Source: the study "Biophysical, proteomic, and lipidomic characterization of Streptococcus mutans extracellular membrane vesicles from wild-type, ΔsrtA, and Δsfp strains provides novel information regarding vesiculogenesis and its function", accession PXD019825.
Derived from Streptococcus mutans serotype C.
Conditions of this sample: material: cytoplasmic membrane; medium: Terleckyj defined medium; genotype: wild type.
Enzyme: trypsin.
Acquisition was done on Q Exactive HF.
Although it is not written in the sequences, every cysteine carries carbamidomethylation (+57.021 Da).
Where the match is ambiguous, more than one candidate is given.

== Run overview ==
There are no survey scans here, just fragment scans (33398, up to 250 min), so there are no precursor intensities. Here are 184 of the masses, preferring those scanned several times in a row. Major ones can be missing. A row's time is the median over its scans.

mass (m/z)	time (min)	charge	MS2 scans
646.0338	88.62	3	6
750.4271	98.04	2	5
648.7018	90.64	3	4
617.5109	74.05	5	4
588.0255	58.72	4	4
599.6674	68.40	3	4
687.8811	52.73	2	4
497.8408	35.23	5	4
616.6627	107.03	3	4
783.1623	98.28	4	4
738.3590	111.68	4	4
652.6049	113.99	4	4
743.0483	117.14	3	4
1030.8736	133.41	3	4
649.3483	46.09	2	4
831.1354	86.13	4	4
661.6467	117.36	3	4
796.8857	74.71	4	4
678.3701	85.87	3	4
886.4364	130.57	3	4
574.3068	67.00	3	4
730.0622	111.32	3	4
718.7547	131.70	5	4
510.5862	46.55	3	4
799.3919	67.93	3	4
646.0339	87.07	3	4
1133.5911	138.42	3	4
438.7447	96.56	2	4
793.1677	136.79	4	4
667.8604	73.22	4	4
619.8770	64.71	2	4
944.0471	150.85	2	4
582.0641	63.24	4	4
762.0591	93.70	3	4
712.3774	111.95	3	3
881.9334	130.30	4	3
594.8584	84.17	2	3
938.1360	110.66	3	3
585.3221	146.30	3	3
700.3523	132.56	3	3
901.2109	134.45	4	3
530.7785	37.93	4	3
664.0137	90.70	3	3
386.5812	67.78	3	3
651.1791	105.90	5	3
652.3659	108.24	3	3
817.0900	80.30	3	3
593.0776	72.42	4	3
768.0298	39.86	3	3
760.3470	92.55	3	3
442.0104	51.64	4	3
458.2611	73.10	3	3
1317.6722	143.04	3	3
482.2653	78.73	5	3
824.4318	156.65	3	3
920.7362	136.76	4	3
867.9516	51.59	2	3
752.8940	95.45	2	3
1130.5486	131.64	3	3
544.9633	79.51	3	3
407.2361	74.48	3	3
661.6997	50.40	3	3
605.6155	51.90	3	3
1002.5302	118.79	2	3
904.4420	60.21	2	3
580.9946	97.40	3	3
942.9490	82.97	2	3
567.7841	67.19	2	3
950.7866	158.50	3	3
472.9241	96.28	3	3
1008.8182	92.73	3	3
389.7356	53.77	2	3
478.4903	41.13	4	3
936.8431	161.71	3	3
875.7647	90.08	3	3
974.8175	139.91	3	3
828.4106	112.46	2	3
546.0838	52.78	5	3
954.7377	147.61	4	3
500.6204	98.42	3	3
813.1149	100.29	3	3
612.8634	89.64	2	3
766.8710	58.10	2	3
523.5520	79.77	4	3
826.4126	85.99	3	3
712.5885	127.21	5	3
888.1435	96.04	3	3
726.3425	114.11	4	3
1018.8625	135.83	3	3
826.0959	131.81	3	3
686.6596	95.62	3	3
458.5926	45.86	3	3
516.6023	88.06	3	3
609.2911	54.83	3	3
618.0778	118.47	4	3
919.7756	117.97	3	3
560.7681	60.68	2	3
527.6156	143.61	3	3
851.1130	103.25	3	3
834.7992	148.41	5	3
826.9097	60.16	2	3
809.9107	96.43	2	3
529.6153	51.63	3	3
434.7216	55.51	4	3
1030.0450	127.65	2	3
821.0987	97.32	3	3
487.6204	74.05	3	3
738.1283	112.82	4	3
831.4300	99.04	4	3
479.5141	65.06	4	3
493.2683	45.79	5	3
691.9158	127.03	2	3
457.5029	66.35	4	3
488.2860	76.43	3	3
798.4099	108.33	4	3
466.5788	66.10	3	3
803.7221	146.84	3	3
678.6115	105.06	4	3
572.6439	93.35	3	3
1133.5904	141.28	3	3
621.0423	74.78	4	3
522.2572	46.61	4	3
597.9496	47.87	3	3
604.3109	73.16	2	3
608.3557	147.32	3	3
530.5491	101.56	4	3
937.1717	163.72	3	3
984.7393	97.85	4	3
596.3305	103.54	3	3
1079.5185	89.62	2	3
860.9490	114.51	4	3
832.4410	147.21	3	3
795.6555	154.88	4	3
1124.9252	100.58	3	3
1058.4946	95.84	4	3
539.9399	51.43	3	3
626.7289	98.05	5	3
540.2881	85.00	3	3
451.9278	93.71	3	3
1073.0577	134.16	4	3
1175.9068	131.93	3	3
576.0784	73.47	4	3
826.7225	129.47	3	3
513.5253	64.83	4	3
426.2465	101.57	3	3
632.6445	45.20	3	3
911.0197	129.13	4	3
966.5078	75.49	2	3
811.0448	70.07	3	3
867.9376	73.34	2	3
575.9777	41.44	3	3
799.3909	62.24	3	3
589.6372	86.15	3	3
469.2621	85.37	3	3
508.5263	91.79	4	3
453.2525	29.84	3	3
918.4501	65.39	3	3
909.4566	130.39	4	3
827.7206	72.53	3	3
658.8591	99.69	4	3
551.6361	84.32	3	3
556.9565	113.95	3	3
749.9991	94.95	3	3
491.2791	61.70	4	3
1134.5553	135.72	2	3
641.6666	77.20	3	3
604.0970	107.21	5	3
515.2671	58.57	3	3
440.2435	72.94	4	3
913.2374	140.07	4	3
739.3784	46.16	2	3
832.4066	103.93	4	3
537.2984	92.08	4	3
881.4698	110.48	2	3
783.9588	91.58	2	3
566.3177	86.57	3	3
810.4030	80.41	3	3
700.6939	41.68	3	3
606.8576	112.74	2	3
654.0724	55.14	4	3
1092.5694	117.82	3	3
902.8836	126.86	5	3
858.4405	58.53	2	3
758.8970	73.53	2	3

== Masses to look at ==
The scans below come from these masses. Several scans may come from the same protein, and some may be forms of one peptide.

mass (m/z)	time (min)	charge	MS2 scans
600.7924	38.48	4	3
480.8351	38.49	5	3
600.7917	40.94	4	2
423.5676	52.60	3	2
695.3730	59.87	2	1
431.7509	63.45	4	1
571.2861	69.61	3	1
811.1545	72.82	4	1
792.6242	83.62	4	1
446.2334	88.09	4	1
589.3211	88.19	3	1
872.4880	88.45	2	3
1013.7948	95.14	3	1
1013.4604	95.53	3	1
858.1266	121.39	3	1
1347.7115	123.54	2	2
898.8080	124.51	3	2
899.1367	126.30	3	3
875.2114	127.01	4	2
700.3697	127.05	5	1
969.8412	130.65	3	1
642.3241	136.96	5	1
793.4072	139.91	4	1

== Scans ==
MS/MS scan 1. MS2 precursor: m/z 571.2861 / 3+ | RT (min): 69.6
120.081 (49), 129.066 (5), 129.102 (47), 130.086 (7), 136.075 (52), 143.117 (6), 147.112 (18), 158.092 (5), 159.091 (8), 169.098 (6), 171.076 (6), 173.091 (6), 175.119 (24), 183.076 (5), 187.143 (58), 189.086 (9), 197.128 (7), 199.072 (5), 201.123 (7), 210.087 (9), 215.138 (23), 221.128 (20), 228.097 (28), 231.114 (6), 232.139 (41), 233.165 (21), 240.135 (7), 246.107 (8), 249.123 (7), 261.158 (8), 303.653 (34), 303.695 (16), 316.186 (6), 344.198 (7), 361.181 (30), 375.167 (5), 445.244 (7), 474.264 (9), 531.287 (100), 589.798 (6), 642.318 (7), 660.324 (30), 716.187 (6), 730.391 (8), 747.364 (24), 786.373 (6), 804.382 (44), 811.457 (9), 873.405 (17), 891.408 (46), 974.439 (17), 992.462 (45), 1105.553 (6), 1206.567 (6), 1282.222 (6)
Leading candidate: GSTFITITSGSEGIEGR (confidence 99%)
Source protein: Carbohydrate-binding domain-containing protein (SMU_63c, Q8DWI5)
Marked peaks: imm F = 120.081 | y1-NH3 = 158.092 | ST-H2O internal = 171.076 | y1 = 175.119 | IT-CO internal = 187.143 | ST internal = 189.086 | IT-H2O internal = 197.128 | IT internal = 215.138 | TF-CO internal = 221.128 | b3-H2O = 228.097 | TF-H2O internal = 231.114 | y2 = 232.139 | FI-CO internal = 233.165 | b3 = 246.107 | TF internal = 249.123 | FI internal = 261.158 | TIT internal = 316.186 | y3 = 361.181 | b4-H2O = 375.167 | y4 = 474.264 | y5 = 531.287 | y6-H2O = 642.318 | y6 = 660.324 | y7 = 747.364 | y8-H2O = 786.373 | y8 = 804.382 | y9-H2O = 873.405 | y9 = 891.408 | y10-H2O = 974.439 | y10 = 992.462 | y11 = 1105.553

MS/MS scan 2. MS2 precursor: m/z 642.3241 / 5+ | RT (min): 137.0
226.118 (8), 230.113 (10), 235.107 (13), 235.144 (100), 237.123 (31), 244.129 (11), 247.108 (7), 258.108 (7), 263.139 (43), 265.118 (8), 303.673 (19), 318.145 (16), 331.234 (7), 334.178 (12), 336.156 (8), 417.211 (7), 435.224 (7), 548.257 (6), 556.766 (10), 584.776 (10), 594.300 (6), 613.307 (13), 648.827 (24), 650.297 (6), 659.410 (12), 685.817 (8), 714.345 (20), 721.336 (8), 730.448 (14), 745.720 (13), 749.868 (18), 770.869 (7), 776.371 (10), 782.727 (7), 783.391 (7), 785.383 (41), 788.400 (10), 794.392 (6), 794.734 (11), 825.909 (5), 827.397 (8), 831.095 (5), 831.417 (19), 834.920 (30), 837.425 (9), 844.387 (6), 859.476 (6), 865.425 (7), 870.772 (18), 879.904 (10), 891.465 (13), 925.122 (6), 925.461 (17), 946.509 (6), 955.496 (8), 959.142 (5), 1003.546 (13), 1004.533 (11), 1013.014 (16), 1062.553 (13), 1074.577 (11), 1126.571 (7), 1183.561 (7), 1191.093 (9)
Leading candidate: unknown

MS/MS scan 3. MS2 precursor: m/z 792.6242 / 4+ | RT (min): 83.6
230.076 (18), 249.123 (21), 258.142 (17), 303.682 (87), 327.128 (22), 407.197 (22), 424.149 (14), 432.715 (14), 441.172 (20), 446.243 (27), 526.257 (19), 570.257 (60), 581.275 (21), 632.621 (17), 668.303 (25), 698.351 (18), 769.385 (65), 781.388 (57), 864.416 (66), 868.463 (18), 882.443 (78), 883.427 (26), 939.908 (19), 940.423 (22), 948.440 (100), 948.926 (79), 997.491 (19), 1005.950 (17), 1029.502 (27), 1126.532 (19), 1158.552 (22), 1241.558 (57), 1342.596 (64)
Leading candidate: KSMAYSLTFQNPNDNLTDEEVAKYMEK picked at isotope +1 (confidence 45%) or KSMAYSLTFQNPN(+0.98)DNLTDEEVAKYMEK (confidence 25%) or KSMAYSLTFQNPNDN(+0.98)LTDEEVAKYMEK (confidence 15%) or KSMAYSLTFQN(+0.98)PNDNLTDEEVAKYMEK (confidence 10%)
Either deamidation, or the instrument picked a heavier isotope.
Source protein: Phenylalanine--tRNA ligase beta subunit (pheT, Q8CWX2)
Marked peaks (best match): ND internal = 230.076 | TF internal = 249.123 | y2-H2O = 258.142 | PND internal = 327.128 | y3 = 407.197 | YME internal = 424.149 | b8-H2O++ = 432.715 | NPND internal = 441.172 | y4 = 570.257 | b5 = 581.275 | y16+++ = 632.621 | b6 = 668.303 | y5 = 698.351 | y6 = 769.385 | b7 = 781.388 | b8-H2O = 864.416 | y7 = 868.463 | b8 = 882.443 | y16-NH3++ = 939.908 | y16++ = 948.440 | y8 = 997.491 | b9 = 1029.502 | y9 = 1126.532 | y10 = 1241.558 | y11 = 1342.596

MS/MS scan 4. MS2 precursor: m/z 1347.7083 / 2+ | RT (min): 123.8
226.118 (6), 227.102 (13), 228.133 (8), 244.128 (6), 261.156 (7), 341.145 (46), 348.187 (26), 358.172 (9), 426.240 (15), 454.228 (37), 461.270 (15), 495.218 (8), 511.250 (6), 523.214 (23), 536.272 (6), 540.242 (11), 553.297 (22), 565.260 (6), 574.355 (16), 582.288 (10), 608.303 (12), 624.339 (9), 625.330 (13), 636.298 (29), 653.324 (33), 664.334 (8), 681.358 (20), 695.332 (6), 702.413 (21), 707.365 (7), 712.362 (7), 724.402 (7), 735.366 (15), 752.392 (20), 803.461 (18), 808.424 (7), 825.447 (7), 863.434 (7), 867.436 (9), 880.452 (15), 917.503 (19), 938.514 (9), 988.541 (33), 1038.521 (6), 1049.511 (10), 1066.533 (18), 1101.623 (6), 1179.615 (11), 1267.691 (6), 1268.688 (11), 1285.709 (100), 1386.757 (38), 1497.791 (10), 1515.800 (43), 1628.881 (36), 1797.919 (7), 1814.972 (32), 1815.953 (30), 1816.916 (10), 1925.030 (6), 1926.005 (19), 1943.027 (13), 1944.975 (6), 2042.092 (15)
Leading candidate: AGAPENIVQWIETPSIANTGALISNK (confidence 99%)
Source protein: a variant or close relative of Aldehyde-alcohol dehydrogenase (adhE, A0AAX1K2M4)
Marked peaks: GAP internal = 226.118 | PE internal = 227.102 | NI internal = 228.133 | y2-NH3 = 244.128 | y2 = 261.156 | PEN internal = 341.145 | y3 = 348.187 | PENI internal = 454.228 | y4 = 461.270 | b6-NH3 = 523.214 | b6 = 540.242 | PENIV internal = 553.297 | y5 = 574.355 | a7 = 625.330 | b7-NH3 = 636.298 | b7 = 653.324 | PENIVQ internal = 681.358 | y7 = 702.413 | a8 = 724.402 | b8-NH3 = 735.366 | b8 = 752.392 | y8 = 803.461 | b9 = 880.452 | y9 = 917.503 | y10 = 988.541 | b10-NH3 = 1049.511 | b10 = 1066.533 | y11 = 1101.623 | b11 = 1179.615 | y13-H2O = 1267.691 | y13-NH3 = 1268.688 | y13 = 1285.709 | y14 = 1386.757 | y15-H2O = 1497.791 | y15 = 1515.800 | y16 = 1628.881 | y17 = 1814.972 | y18-NH3 = 1926.005 | y18 = 1943.027 | y19 = 2042.092

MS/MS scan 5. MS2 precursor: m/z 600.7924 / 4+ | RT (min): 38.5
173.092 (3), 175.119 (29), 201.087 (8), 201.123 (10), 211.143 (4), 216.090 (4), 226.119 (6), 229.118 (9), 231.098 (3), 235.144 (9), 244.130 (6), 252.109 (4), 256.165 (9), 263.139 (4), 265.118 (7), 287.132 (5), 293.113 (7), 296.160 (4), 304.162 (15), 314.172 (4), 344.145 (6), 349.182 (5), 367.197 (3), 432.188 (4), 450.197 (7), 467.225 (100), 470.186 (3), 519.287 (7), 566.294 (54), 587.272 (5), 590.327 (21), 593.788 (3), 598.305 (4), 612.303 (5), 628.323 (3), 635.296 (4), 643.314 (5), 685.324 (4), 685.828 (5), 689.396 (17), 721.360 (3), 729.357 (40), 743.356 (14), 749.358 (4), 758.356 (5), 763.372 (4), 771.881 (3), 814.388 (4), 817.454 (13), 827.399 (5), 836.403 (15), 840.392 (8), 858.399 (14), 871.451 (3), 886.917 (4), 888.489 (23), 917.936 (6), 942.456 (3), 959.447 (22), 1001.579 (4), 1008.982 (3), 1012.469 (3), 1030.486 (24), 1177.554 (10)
Leading candidate: GVVEDKDTKNHFATEYVYER (confidence 99%)
Source protein: Aldehyde-alcohol dehydrogenase (adhE, A0AAX1K2M4)
Marked peaks: AT internal = 173.092 | y1 = 175.119 | VE-CO internal = 201.123 | VE internal = 229.118 | TE internal = 231.098 | YV-CO internal = 235.144 | DK internal = 244.130 | NH internal = 252.109 | b3 = 256.165 | YV internal = 263.139 | EY-CO internal = 265.118 | y2-NH3 = 287.132 | EY internal = 293.113 | y2 = 304.162 | VED internal = 344.145 | b4-H2O = 367.197 | y3-NH3 = 450.197 | y3 = 467.225 | y4 = 566.294 | b11++ = 612.303 | b13++ = 721.360 | y5 = 729.357 | b7 = 743.356 | b14-NH3++ = 763.372 | b14++ = 771.881 | b15-H2O++ = 827.399 | b15++ = 836.403 | y6-H2O = 840.392 | y6 = 858.399 | y14++ = 886.917 | b16++ = 917.936 | y15-NH3++ = 942.456 | y7 = 959.447 | y8-H2O = 1012.469 | y8 = 1030.486 | y9 = 1177.554

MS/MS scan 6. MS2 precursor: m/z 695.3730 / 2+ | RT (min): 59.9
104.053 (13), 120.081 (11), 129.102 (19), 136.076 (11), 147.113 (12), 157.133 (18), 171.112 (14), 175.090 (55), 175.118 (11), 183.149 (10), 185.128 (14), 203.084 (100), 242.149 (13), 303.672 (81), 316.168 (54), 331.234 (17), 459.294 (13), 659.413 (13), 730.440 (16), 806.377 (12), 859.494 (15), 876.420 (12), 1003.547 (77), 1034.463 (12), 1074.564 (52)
Leading candidate: MALAGSEASLQLAK (confidence 99%)
Source protein: Aldehyde-alcohol dehydrogenase (adhE, A0AAX1K2M4)
Marked peaks: imm M = 104.053 | y1-H2O = 129.102 | y1 = 147.113 | AL-CO internal = 157.133 | a2 = 175.090 | AL internal = 185.128 | b2 = 203.084 | LQ internal = 242.149 | b3 = 316.168 | y3 = 331.234 | y4 = 459.294 | y6 = 659.413 | y7 = 730.440 | y8 = 859.494 | y10 = 1003.547 | y11 = 1074.564

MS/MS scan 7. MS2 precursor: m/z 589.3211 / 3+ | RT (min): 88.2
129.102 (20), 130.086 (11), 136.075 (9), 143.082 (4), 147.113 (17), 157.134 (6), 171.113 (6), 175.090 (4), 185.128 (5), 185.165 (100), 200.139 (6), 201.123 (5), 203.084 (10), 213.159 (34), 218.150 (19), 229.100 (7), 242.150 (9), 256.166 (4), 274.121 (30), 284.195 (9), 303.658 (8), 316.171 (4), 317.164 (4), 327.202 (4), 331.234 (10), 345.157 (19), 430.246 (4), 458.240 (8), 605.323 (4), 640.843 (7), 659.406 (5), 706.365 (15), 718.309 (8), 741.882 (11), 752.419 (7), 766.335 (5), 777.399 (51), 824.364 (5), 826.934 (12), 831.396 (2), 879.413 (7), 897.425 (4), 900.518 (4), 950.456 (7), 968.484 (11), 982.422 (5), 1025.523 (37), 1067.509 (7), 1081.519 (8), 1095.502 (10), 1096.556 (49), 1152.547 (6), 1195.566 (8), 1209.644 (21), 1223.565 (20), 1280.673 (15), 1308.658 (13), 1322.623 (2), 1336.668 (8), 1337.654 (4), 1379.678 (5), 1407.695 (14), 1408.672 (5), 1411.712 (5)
Against scan 6, the neutral mass is about 376.21 Da heavier. The peaks in common include that scan's y1, y3 and y6.
Leading candidate: IVAAMALAGSEASLQLAK, carrying a sodium ion in place of a proton (+21.982 Da) at an undetermined site (confidence 90%)
Source protein: Aldehyde-alcohol dehydrogenase (adhE, A0AAX1K2M4)
Marked peaks: y1-H2O = 129.102 | y1-NH3 = 130.086 | AA internal = 143.082 | y1 = 147.113 | AL-CO internal = 157.134 | VA internal = 171.113 | AM-CO internal = 175.090 | AL internal = 185.128 | a2 = 185.165 | y2-H2O = 200.139 | y2-NH3 = 201.123 | AM internal = 203.084 | b2 = 213.159 | y2 = 218.150 | LQ internal = 242.150 | ALA internal = 256.166 | AAM internal = 274.121 | b3 = 284.195 | y3 = 331.234 | AAMA internal = 345.157 | y12++ = 605.323 | y13++ = 640.843 | y6 = 659.406 | y14++ = 706.365 | y15++ = 741.882 | y16++ = 777.399 | y17++ = 826.934 | y10 = 1025.523 | y11 = 1096.556 | y12 = 1209.644 | y13 = 1280.673 | y14 = 1411.712

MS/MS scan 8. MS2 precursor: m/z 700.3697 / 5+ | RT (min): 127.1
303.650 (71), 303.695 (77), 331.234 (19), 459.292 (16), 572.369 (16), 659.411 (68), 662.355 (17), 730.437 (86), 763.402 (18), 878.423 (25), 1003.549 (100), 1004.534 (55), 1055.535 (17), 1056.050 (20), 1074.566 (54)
Compared with scan 6, the neutral mass is about 2108.08 Da heavier. Shared peaks include scan 6's y3, y4, y6, y7, y10 and y11.
Leading candidate: AEKVYATYTQEQVDKIVAAMALAGSEASLQLAK (confidence 90%)
Source protein: Aldehyde-alcohol dehydrogenase (adhE, A0AAX1K2M4)
Marked peaks: y3 = 331.234 | y4 = 459.292 | y5 = 572.369 | y6 = 659.411 | b6 = 662.355 | y7 = 730.437 | b7 = 763.402 | y10 = 1003.549 | y11 = 1074.566

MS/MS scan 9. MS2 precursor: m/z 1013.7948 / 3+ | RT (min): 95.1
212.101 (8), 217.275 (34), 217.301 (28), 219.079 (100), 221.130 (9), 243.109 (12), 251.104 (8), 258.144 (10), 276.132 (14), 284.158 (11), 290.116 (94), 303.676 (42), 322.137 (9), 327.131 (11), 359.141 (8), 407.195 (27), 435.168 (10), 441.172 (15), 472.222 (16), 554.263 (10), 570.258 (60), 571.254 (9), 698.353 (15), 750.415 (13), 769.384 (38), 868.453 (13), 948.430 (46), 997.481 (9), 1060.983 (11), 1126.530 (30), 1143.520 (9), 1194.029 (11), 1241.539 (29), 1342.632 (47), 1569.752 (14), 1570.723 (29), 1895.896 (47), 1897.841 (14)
Leading candidate: SMAYSLTFQN(+0.98)PNDNLTDEEVAKYMEK (confidence 40%) or SMAYSLTFQNPNDNLTDEEVAKYMEK picked at isotope +1 (confidence 40%) or SMAYSLTFQ(+0.98)NPNDNLTDEEVAKYMEK (confidence 15%)
Source protein: Phenylalanine--tRNA ligase beta subunit (pheT, Q8CWX2)
Marked peaks (best match): PN internal = 212.101 | b2 = 219.079 | YS internal = 251.104 | y2-H2O = 258.144 | FQ internal = 276.132 | b3 = 290.116 | AYS internal = 322.137 | N(+0.98)PN internal = 327.131 | y3 = 407.195 | b4-H2O = 435.168 | PNDN internal = 441.172 | y4 = 570.258 | y5 = 698.353 | y6 = 769.384 | y7 = 868.453 | y16++ = 948.430 | y18-H2O++ = 1060.983 | y9 = 1126.530 | y19++ = 1143.520 | y20++ = 1194.029 | b11 = 1241.539 | y11 = 1342.632 | y13 = 1569.752 | y16 = 1895.896

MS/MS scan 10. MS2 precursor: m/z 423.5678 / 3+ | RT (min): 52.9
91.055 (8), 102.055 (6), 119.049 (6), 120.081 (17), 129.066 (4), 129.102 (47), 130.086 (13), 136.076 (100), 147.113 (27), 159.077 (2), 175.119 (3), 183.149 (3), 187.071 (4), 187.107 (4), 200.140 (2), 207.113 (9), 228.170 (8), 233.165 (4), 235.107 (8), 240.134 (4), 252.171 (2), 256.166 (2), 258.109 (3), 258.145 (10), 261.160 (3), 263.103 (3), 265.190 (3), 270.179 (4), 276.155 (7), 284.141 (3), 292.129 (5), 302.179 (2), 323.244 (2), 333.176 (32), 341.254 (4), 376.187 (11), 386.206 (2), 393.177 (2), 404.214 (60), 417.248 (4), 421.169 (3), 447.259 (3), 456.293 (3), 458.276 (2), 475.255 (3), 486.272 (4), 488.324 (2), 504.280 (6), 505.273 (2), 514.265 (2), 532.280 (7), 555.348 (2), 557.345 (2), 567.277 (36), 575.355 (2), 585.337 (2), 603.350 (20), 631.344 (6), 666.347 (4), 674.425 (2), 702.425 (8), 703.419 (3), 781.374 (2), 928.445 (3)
Leading candidate: VKLFDVYAGEK (confidence 99%)
Source protein: Phenylalanine--tRNA ligase beta subunit (pheT, Q8CWX2)
Marked peaks: imm E = 102.055 | imm F = 120.081 | AG internal = 129.066 | y1-H2O = 129.102 | y1-NH3 = 130.086 | imm Y = 136.076 | y1 = 147.113 | GE-CO internal = 159.077 | GE internal = 187.071 | YA-CO internal = 207.113 | b2 = 228.170 | LF-CO internal = 233.165 | YA internal = 235.107 | AGE internal = 258.109 | y2-H2O = 258.145 | LF internal = 261.160 | FD internal = 263.103 | y2 = 276.155 | y5++ = 284.141 | YAG internal = 292.129 | b5++ = 302.179 | b3-H2O = 323.244 | y3 = 333.176 | b3 = 341.254 | LFD internal = 376.187 | y4-H2O = 386.206 | y4 = 404.214 | YAGE internal = 421.169 | LFDV internal = 475.255 | b4 = 488.324 | KLFD internal = 504.280 | y5 = 567.277 | a5 = 575.355 | b5-H2O = 585.337 | b5 = 603.350 | y6 = 666.347 | y7 = 781.374 | y8 = 928.445

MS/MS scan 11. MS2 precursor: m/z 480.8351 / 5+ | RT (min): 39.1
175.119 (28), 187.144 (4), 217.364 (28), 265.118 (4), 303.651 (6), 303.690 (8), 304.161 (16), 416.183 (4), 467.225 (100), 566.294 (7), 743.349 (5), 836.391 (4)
The same neutral mass as scan 5, in a different charge state. Recurring here: that scan's b7, y1, y2, y3 and y4.
Leading candidate: GVVEDKDTKNHFATEYVYER (confidence 90%)
Source protein: Aldehyde-alcohol dehydrogenase (adhE, A0AAX1K2M4)
Marked peaks: y1 = 175.119 | y2 = 304.161 | y3 = 467.225 | y4 = 566.294 | b7 = 743.349

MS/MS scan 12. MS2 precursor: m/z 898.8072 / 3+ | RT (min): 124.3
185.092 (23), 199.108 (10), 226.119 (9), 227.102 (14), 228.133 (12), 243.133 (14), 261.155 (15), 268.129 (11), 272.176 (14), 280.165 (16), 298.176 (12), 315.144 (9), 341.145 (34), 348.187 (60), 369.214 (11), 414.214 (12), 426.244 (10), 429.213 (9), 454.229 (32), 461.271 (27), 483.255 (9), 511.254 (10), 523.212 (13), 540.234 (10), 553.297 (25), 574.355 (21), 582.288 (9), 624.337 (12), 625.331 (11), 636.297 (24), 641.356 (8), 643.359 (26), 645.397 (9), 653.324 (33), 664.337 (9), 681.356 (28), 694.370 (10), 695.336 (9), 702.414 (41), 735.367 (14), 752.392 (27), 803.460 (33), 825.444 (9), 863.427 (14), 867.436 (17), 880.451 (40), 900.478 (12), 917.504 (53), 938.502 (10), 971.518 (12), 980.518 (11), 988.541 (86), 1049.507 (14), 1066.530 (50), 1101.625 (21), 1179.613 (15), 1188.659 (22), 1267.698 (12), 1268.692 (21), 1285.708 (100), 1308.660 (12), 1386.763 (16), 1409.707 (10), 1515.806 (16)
Same neutral mass as scan 4, at another charge and at about the same time. The peaks in common include that scan's y7, y8, y9, y10, y11, y13, y14 and y15.
Leading candidate: AGAPENIVQWIETPSIANTGALISNK (confidence 99%)
Source protein: a variant or close relative of Aldehyde-alcohol dehydrogenase (adhE, A0AAX1K2M4)
Marked peaks: PS internal = 185.092 | TP internal = 199.108 | GAP internal = 226.119 | PE internal = 227.102 | NI internal = 228.133 | IE internal = 243.133 | y2 = 261.155 | PSI-H2O internal = 280.165 | PSI internal = 298.176 | QW internal = 315.144 | PEN internal = 341.145 | y3 = 348.187 | PSIA internal = 369.214 | VQW internal = 414.214 | WIE internal = 429.213 | PENI internal = 454.229 | y4 = 461.271 | PSIAN internal = 483.255 | b6-NH3 = 523.212 | PENIV internal = 553.297 | y5 = 574.355 | a7 = 625.331 | b7-NH3 = 636.297 | y13++ = 643.359 | y6 = 645.397 | b7 = 653.324 | PENIVQ internal = 681.356 | y7 = 702.414 | b8-NH3 = 735.367 | b8 = 752.392 | y8 = 803.460 | b9-NH3 = 863.427 | b9 = 880.451 | y9-NH3 = 900.478 | y9 = 917.504 | y10-NH3 = 971.518 | y10 = 988.541 | b10-NH3 = 1049.507 | b10 = 1066.530 | y11 = 1101.625 | b11 = 1179.613 | y12 = 1188.659 | y13-H2O = 1267.698 | y13-NH3 = 1268.692 | y13 = 1285.708 | b12 = 1308.660 | y14 = 1386.763 | b13 = 1409.707 | y15 = 1515.806

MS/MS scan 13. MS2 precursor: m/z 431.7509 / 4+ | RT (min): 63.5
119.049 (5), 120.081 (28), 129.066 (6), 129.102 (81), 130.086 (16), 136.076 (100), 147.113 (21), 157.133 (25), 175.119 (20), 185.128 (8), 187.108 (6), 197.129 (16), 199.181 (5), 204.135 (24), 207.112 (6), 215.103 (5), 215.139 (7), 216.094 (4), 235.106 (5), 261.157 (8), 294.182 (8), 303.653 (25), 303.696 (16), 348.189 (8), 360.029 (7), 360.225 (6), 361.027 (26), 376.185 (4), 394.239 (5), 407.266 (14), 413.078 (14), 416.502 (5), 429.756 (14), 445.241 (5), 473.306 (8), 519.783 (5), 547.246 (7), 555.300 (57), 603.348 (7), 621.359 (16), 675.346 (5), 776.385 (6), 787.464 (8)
Leading candidate: VKLFDVYAGEKLGVGK picked at isotope +1 (confidence 90%)
Source protein: Phenylalanine--tRNA ligase beta subunit (pheT, Q8CWX2)
Marked peaks: imm F = 120.081 | y1-H2O = 129.102 | y1-NH3 = 130.086 | imm Y = 136.076 | y1 = 147.113 | y2-NH3 = 187.108 | y2 = 204.135 | y4 = 360.225 | LFD internal = 376.185 | y8++ = 394.239 | y9++ = 429.756 | y5 = 473.306 | b5 = 603.348 | y8 = 787.464

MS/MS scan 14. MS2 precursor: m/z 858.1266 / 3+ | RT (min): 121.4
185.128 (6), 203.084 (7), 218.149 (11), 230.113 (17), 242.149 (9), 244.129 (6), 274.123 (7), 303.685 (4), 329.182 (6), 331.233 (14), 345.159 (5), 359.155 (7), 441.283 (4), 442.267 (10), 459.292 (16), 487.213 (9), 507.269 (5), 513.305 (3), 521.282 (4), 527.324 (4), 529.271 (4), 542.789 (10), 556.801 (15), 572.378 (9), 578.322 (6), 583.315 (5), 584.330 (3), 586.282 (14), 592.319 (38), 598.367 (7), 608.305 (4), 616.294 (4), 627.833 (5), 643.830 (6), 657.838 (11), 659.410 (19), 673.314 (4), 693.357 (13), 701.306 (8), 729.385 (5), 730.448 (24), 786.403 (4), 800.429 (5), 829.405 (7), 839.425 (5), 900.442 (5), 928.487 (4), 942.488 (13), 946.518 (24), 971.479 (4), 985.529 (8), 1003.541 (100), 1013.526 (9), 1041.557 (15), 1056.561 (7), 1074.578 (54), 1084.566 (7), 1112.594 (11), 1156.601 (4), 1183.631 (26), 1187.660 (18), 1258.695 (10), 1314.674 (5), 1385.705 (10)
Against scan 8, the neutral mass is about 925.45 Da lighter. Shared peaks include that scan's y3, y4, y5, y6, y7, y10 and y11.
Leading candidate: TQEQVDKIVAAMALAGSEASLQLAK (confidence 99%)
Source protein: Aldehyde-alcohol dehydrogenase (adhE, A0AAX1K2M4)
Marked peaks: AL internal = 185.128 | AM internal = 203.084 | y2 = 218.149 | b2 = 230.113 | LQ internal = 242.149 | DK internal = 244.129 | AAM internal = 274.123 | SLQ internal = 329.182 | y3 = 331.233 | AAMA internal = 345.159 | b3 = 359.155 | y4-H2O = 441.283 | y4-NH3 = 442.267 | y4 = 459.292 | b4 = 487.213 | b9++ = 521.282 | b10++ = 556.801 | y5 = 572.378 | b11-H2O++ = 583.315 | b5 = 586.282 | b11++ = 592.319 | b12++ = 657.838 | y6 = 659.410 | a6 = 673.314 | b13++ = 693.357 | b6 = 701.306 | y7 = 730.448 | b7 = 829.405 | b8 = 942.488 | y9 = 946.518 | y10-H2O = 985.529 | y10 = 1003.541 | b9 = 1041.557 | y11-H2O = 1056.561 | y11 = 1074.578 | b10 = 1112.594 | b11 = 1183.631 | y12 = 1187.660 | y13 = 1258.695 | b12 = 1314.674 | b13 = 1385.705

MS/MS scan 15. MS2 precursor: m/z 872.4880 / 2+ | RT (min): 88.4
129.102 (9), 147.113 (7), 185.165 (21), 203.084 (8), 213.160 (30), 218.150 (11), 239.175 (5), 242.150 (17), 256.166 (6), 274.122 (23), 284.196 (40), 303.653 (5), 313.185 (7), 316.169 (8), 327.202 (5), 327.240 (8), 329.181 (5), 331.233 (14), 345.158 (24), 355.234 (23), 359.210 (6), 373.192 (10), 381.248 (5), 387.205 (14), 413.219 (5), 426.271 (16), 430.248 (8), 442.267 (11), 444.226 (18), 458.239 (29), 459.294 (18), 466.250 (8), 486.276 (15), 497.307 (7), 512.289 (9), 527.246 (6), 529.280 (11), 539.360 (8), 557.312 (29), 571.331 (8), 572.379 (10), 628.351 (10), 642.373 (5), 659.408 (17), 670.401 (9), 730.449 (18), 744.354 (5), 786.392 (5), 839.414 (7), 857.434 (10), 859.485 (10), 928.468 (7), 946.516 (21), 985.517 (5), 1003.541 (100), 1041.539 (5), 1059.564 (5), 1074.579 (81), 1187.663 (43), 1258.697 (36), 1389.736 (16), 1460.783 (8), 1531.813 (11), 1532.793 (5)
Relative to scan 7, this peptide measures about 21.98 Da lighter. Recurring here: scan 7's b2, b3, y1, y2, y3 and y6. Moved by the same mass: that scan's y10 to 1003.541, y11 to 1074.579, y12 to 1187.663, y13 to 1258.697, y14 to 1389.736.
Leading candidate: IVAAMALAGSEASLQLAK (confidence 99%)
Source protein: Aldehyde-alcohol dehydrogenase (adhE, A0AAX1K2M4)
Marked peaks: y1-H2O = 129.102 | y1 = 147.113 | a2 = 185.165 | AM internal = 203.084 | b2 = 213.160 | y2 = 218.150 | LQ internal = 242.150 | ALA internal = 256.166 | AAM internal = 274.122 | b3 = 284.196 | QLA internal = 313.185 | MAL internal = 316.169 | a4 = 327.240 | SLQ internal = 329.181 | y3 = 331.233 | AAMA internal = 345.158 | b4 = 355.234 | VAAM internal = 373.192 | AMAL internal = 387.205 | LQLA internal = 426.271 | y4-NH3 = 442.267 | y4 = 459.294 | b5 = 486.276 | y11-NH3++ = 529.280 | b6 = 557.312 | y5 = 572.379 | y6 = 659.408 | b7 = 670.401 | y7 = 730.449 | y8 = 859.485 | y9 = 946.516 | y10 = 1003.541 | y11 = 1074.579 | y12 = 1187.663 | y13 = 1258.697 | y14 = 1389.736 | y15 = 1460.783 | y16 = 1531.813

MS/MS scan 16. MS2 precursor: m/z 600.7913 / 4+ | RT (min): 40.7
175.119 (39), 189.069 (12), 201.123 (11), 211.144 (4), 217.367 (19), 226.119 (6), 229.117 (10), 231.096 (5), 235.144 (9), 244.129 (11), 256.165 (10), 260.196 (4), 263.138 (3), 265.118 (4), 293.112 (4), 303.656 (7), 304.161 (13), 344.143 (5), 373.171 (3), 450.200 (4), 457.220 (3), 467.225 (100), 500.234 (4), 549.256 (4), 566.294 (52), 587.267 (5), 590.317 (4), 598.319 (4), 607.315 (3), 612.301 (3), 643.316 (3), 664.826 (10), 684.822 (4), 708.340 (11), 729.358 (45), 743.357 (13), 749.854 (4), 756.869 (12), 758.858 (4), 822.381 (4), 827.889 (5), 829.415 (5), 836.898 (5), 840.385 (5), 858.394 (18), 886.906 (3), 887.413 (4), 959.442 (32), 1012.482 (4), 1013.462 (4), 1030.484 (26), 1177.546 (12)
The same neutral mass as scan 11, in a different charge state, but 2 min later. Recurring here: that scan's b7, y1, y2, y3 and y4.
Leading candidate: GVVEDKDTKNHFATEYVYER (confidence 99%)
Source protein: Aldehyde-alcohol dehydrogenase (adhE, A0AAX1K2M4)
Marked peaks: y1 = 175.119 | VE-CO internal = 201.123 | VE internal = 229.117 | TE internal = 231.096 | YV-CO internal = 235.144 | DK internal = 244.129 | b3 = 256.165 | YV internal = 263.138 | EY-CO internal = 265.118 | EY internal = 293.112 | y2 = 304.161 | VED internal = 344.143 | EDK internal = 373.171 | y3-NH3 = 450.200 | HFAT internal = 457.220 | y3 = 467.225 | b5 = 500.234 | y4-NH3 = 549.256 | y4 = 566.294 | b11++ = 612.301 | y5 = 729.358 | b7 = 743.357 | b15-NH3++ = 827.889 | y6-H2O = 840.385 | y6 = 858.394 | y14++ = 886.906 | y14++ isotope = 887.413 | y7 = 959.442 | y8-H2O = 1012.482 | y8-NH3 = 1013.462 | y8 = 1030.484 | y9 = 1177.546

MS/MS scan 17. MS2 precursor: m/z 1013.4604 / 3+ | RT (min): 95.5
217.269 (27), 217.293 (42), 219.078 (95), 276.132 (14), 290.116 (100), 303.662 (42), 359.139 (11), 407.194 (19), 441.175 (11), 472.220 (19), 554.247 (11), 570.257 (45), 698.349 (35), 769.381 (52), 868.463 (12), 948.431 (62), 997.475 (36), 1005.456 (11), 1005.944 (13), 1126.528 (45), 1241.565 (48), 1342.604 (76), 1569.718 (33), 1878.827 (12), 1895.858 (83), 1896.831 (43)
Leading candidate: SMAYSLTFQNPNDNLTDEEVAKYMEK (confidence 99%)
Source protein: Phenylalanine--tRNA ligase beta subunit (pheT, Q8CWX2)
Marked peaks: b2 = 219.078 | FQ internal = 276.132 | b3 = 290.116 | y3 = 407.194 | y4 = 570.257 | y5 = 698.349 | y6 = 769.381 | y7 = 868.463 | y16++ = 948.431 | y17++ = 1005.456 | y9 = 1126.528 | y10 = 1241.565 | y11 = 1342.604 | y13 = 1569.718 | y16-NH3 = 1878.827 | y16 = 1895.858

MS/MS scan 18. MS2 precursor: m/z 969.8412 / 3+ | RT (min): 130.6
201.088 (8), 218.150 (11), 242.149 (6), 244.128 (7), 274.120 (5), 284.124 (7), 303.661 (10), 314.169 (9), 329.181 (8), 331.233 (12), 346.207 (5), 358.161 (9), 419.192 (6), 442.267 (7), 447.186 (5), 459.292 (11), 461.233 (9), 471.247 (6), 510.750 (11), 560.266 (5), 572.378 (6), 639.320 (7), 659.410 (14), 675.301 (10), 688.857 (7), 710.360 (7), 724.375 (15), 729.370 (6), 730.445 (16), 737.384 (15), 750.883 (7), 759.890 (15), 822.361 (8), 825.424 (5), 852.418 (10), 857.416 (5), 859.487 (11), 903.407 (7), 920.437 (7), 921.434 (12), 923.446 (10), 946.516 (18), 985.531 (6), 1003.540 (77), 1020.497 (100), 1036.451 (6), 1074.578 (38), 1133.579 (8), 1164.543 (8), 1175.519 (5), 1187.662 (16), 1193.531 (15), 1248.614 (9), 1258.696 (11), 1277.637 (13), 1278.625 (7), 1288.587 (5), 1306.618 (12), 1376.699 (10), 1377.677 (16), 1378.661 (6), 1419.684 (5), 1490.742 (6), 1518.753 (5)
Against scan 14, this peptide measures about 335.14 Da heavier. The peaks in common include that scan's y5, y6, y7, y9, y10, y11, y12 and y13. Moved by the same mass: scan 14's b4 to 822.361 (b7 here), b5 to 921.434 (b8 here), b6 to 1036.451 (b9 here), b7 to 1164.543 (b10 here), b8 to 1277.637 (b11 here).
Leading candidate: ATYTQEQVDKIVAAMALAGSEASLQLAK (confidence 99%)
Source protein: Aldehyde-alcohol dehydrogenase (adhE, A0AAX1K2M4)
Marked peaks: EA internal = 201.088 | y2 = 218.150 | LQ internal = 242.149 | DK internal = 244.128 | AAM internal = 274.120 | SLQ internal = 329.181 | y3 = 331.233 | b4-H2O = 419.192 | y4-NH3 = 442.267 | y4 = 459.292 | y5 = 572.378 | b11++ = 639.320 | y6 = 659.410 | b12++ = 688.857 | b13++ = 724.375 | y7 = 730.445 | b14-H2O++ = 750.883 | b14++ = 759.890 | b7 = 822.361 | b15++ = 825.424 | b16-NH3++ = 852.418 | y8 = 859.487 | b8-H2O = 903.407 | b8 = 921.434 | y9 = 946.516 | y10-H2O = 985.531 | y10 = 1003.540 | b9 = 1036.451 | y11 = 1074.578 | b10 = 1164.543 | y12 = 1187.662 | y13 = 1258.696 | b11 = 1277.637 | b12 = 1376.699

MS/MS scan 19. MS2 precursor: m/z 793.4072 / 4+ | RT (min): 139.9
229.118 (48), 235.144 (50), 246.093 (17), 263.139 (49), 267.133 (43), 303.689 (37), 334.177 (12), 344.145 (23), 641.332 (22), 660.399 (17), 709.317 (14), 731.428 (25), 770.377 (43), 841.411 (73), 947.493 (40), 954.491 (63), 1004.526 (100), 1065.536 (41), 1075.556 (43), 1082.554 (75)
Leading candidate: VYATYTQEQVDKIVAAMALAGSEASLQ(+0.98)LAK (confidence 80%)
Source protein: Aldehyde-alcohol dehydrogenase (adhE, A0AAX1K2M4), if the peptide is right
Marked peaks: a2 = 235.144 | b2 = 263.139 | b3 = 334.177 | y6 = 660.399 | y7 = 731.428 | b13++ = 770.377 | y9 = 947.493 | y10 = 1004.526 | y11 = 1075.556

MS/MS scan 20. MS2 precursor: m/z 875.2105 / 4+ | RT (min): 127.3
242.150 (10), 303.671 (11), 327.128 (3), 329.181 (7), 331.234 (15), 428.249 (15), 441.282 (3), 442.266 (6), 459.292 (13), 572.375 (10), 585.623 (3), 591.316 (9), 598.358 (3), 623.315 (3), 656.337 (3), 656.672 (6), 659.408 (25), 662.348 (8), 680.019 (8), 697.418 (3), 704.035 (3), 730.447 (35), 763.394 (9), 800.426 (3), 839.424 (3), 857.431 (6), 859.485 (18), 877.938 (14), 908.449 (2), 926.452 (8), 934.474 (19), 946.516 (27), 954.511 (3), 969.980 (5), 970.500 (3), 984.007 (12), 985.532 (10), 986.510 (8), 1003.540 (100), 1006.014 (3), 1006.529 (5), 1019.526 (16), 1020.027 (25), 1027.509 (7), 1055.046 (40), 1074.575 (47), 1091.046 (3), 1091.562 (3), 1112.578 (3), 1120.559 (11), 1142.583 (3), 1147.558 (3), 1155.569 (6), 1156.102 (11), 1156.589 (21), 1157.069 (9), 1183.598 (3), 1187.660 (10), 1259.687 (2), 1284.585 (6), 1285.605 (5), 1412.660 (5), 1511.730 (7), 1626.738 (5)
Same neutral mass as scan 8, at another charge and at about the same time. The peaks in common include that scan's b7, y3, y4, y5, y6, y7, y10 and y11.
Leading candidate: AEKVYATYTQEQVDKIVAAMALAGSEASLQLAK (confidence 99%)
Source protein: Aldehyde-alcohol dehydrogenase (adhE, A0AAX1K2M4)
Marked peaks: LQ internal = 242.150 | b3 = 329.181 | y3 = 331.234 | b4 = 428.249 | y4-H2O = 441.282 | y4-NH3 = 442.266 | y4 = 459.292 | y5 = 572.375 | b15+++ = 585.623 | b5 = 591.316 | b16+++ = 623.315 | b17+++ = 656.337 | y6 = 659.408 | b6 = 662.348 | b18+++ = 680.019 | y7 = 730.447 | b7 = 763.394 | y8 = 859.485 | b15++ = 877.938 | b8-H2O = 908.449 | b8 = 926.452 | b16++ = 934.474 | y9 = 946.516 | b17++ = 984.007 | y10-H2O = 985.532 | y10-NH3 = 986.510 | y10 = 1003.540 | b18++ = 1019.526 | b18++ isotope = 1020.027 | b9 = 1027.509 | b19++ = 1055.046 | y11 = 1074.575 | b20++ = 1120.559 | b21-NH3++ = 1147.558 | b10 = 1155.569 | y12 = 1187.660 | b12 = 1412.660 | b13 = 1511.730

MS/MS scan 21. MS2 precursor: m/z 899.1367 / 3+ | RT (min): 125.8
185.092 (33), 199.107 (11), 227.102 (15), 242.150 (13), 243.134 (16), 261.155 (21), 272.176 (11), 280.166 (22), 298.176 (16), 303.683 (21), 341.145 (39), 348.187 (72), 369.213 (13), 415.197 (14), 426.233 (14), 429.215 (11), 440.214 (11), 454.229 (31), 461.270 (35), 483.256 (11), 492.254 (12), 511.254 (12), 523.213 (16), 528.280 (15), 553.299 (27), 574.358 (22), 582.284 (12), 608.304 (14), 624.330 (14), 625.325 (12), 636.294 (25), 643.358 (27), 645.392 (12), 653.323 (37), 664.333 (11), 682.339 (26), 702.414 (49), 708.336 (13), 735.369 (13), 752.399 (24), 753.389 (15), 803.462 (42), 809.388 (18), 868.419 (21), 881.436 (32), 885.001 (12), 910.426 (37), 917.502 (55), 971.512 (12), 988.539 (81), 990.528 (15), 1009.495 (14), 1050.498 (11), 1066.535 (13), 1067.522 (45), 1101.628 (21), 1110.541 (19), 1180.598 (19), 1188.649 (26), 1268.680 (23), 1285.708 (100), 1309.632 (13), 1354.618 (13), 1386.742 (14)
Compared with scan 4, the neutral mass is about 0.99 Da heavier. Shared peaks include scan 4's y5, y7, y8, y9, y10, y11, y13 and y14. Moved by the same mass: scan 4's b9 to 881.436, b10 to 1067.522, b11 to 1180.598.
Leading candidate: AGAPENIVQ(+0.98)WIETPSIANTGALISNK (confidence 95%)
Source protein: a variant or close relative of Aldehyde-alcohol dehydrogenase (adhE, A0AAX1K2M4)
Marked peaks: PS internal = 185.092 | TP internal = 199.107 | PE internal = 227.102 | GAL internal = 242.150 | IE internal = 243.134 | y2 = 261.155 | PSI-H2O internal = 280.166 | PSI internal = 298.176 | PEN internal = 341.145 | y3 = 348.187 | PSIA internal = 369.213 | VQ(+0.98)W internal = 415.197 | Q(+0.98)WI internal = 429.215 | PENI internal = 454.229 | y4 = 461.270 | PSIAN internal = 483.256 | b6-NH3 = 523.213 | IVQ(+0.98)W internal = 528.280 | PENIV internal = 553.299 | y5 = 574.358 | a7 = 625.325 | b7-NH3 = 636.294 | y13++ = 643.358 | y6 = 645.392 | b7 = 653.323 | PENIVQ(+0.98) internal = 682.339 | y7 = 702.414 | b8-NH3 = 735.369 | b8 = 752.399 | y8 = 803.462 | b9 = 881.436 | y9 = 917.502 | y10-NH3 = 971.512 | y10 = 988.539 | b10-NH3 = 1050.498 | b10 = 1067.522 | y11 = 1101.628 | b11 = 1180.598 | y12 = 1188.649 | y13-NH3 = 1268.680 | y13 = 1285.708 | b12 = 1309.632 | y14 = 1386.742

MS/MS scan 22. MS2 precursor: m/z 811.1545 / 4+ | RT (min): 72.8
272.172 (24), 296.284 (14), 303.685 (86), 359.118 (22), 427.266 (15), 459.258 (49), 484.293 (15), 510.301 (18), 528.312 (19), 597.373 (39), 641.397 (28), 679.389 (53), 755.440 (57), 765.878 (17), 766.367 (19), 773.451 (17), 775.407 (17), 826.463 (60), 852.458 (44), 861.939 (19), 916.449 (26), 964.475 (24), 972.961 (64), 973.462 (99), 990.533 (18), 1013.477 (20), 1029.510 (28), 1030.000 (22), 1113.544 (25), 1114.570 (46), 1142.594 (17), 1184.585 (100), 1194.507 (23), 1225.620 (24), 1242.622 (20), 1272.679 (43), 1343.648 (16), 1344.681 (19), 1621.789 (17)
Leading candidate: KGQITINAGDDAINATEWTTKDDADLSHLK (confidence 90%)
Source protein: Carbohydrate-binding domain-containing protein (SMU_63c, Q8DWI5)
Marked peaks: AGDD internal = 359.118 | b4 = 427.266 | y4 = 484.293 | b5-H2O = 510.301 | b5 = 528.312 | y5 = 597.373 | b6 = 641.397 | b7 = 755.440 | b8 = 826.463 | y17++ = 972.961 | y17++ isotope = 973.462 | y9 = 1013.477 | y18++ = 1029.510 | b11 = 1113.544 | b12 = 1184.585 | y11-NH3 = 1225.620 | y11 = 1242.622

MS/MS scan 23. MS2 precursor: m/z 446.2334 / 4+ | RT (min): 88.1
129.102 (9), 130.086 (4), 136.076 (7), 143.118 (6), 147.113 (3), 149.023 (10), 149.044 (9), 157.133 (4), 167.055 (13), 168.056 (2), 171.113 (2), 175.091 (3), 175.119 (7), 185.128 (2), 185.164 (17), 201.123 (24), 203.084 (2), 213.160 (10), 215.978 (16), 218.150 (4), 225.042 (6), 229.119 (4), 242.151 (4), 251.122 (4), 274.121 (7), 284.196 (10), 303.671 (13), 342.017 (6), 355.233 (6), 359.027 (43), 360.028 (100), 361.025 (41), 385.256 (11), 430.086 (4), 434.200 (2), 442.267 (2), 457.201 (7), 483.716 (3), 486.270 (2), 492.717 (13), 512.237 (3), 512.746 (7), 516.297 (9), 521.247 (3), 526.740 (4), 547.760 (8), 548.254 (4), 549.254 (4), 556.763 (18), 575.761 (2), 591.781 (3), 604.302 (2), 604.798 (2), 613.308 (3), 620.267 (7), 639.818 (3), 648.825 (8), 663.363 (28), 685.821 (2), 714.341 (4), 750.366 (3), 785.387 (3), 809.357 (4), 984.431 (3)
Relative to scan 15, the neutral mass is about 37.94 Da heavier. Shared peaks include scan 15's b2, b3, b4, b5, y1 and y2.
Leading candidate: IVAAMALAGSEASLQLAK + a calcium ion in place of two protons (+37.947 Da) (site open) (confidence 90%)
Source protein: Aldehyde-alcohol dehydrogenase (adhE, A0AAX1K2M4)
Marked peaks: y1-H2O = 129.102 | y1-NH3 = 130.086 | y1 = 147.113 | a2 = 185.164 | y2-NH3 = 201.123 | b2 = 213.160 | y2 = 218.150 | VAA internal = 242.151 | AAM internal = 274.121 | b3 = 284.196 | b4 = 355.233 | y4-NH3 = 442.267 | b5 = 486.270 | y10-H2O++ = 512.237 | y10++ = 521.247 | y11-H2O++ = 547.760 | y11-NH3++ = 548.254 | y11++ = 556.763 | y12-H2O++ = 604.302 | y12-NH3++ = 604.798 | y12++ = 613.308 | y13-H2O++ = 639.818 | y13++ = 648.825 | y14++ = 714.341 | y16++ = 785.387

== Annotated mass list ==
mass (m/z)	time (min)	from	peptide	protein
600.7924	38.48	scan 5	GVVEDKDTKNHFATEYVYER	adhE
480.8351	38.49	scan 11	GVVEDKDTKNHFATEYVYER	adhE
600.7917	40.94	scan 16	GVVEDKDTKNHFATEYVYER	adhE
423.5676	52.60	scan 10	VKLFDVYAGEK	pheT
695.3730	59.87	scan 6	MALAGSEASLQLAK	adhE
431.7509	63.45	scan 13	VKLFDVYAGEKLGVGK picked at isotope +1	pheT
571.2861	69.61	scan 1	GSTFITITSGSEGIEGR	Carbohydrate-binding domain-containing protein (Q8DWI5)
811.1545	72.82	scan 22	KGQITINAGDDAINATEWTTKDDADLSHLK	Carbohydrate-binding domain-containing protein (Q8DWI5)
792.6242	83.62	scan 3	KSMAYSLTFQNPNDNLTDEEVAKYMEK picked at isotope +1 (uncertain)	pheT
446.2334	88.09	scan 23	IVAAMALAGSEASLQLAK plus a calcium ion in place of two protons (+37.947 Da), site not determined	adhE
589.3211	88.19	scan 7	IVAAMALAGSEASLQLAK with a sodium ion in place of a proton (+21.982 Da) (unlocalised)	adhE
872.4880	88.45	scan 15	IVAAMALAGSEASLQLAK	adhE
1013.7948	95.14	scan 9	SMAYSLTFQN(+0.98)PNDNLTDEEVAKYMEK (modification uncertain)	pheT
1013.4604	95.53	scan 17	SMAYSLTFQNPNDNLTDEEVAKYMEK	pheT
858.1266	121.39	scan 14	TQEQVDKIVAAMALAGSEASLQLAK	adhE
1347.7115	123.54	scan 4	AGAPENIVQWIETPSIANTGALISNK	a variant or close relative of adhE
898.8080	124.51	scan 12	AGAPENIVQWIETPSIANTGALISNK	a variant or close relative of adhE
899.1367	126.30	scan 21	AGAPENIVQ(+0.98)WIETPSIANTGALISNK	a variant or close relative of adhE
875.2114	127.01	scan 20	AEKVYATYTQEQVDKIVAAMALAGSEASLQLAK	adhE
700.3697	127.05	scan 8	AEKVYATYTQEQVDKIVAAMALAGSEASLQLAK	adhE
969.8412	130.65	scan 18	ATYTQEQVDKIVAAMALAGSEASLQLAK	adhE
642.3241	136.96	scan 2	unlabelled	-
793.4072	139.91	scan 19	VYATYTQEQVDKIVAAMALAGSEASLQ(+0.98)LAK (uncertain)	adhE, if the peptide is right

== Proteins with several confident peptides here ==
- Scans 1 and 22: 2 peptides of Carbohydrate-binding domain-containing protein (SMU_63c, Q8DWI5). These scans cover residues 374-390 and 396-425 of its 613 residues.
- Scans 3, 9, 10, 13 and 17: 4 peptides of Phenylalanine--tRNA ligase beta subunit (pheT, Q8CWX2). These scans cover residues 745-787 of its 801 residues.
- Scans 4, 5, 6, 7, 8, 11, 12, 14, 15, 16, 18, 20, 21 and 23: 7 peptides of Aldehyde-alcohol dehydrogenase (adhE, A0AAX1K2M4) or of its close relatives. Scan 19 may belong here too.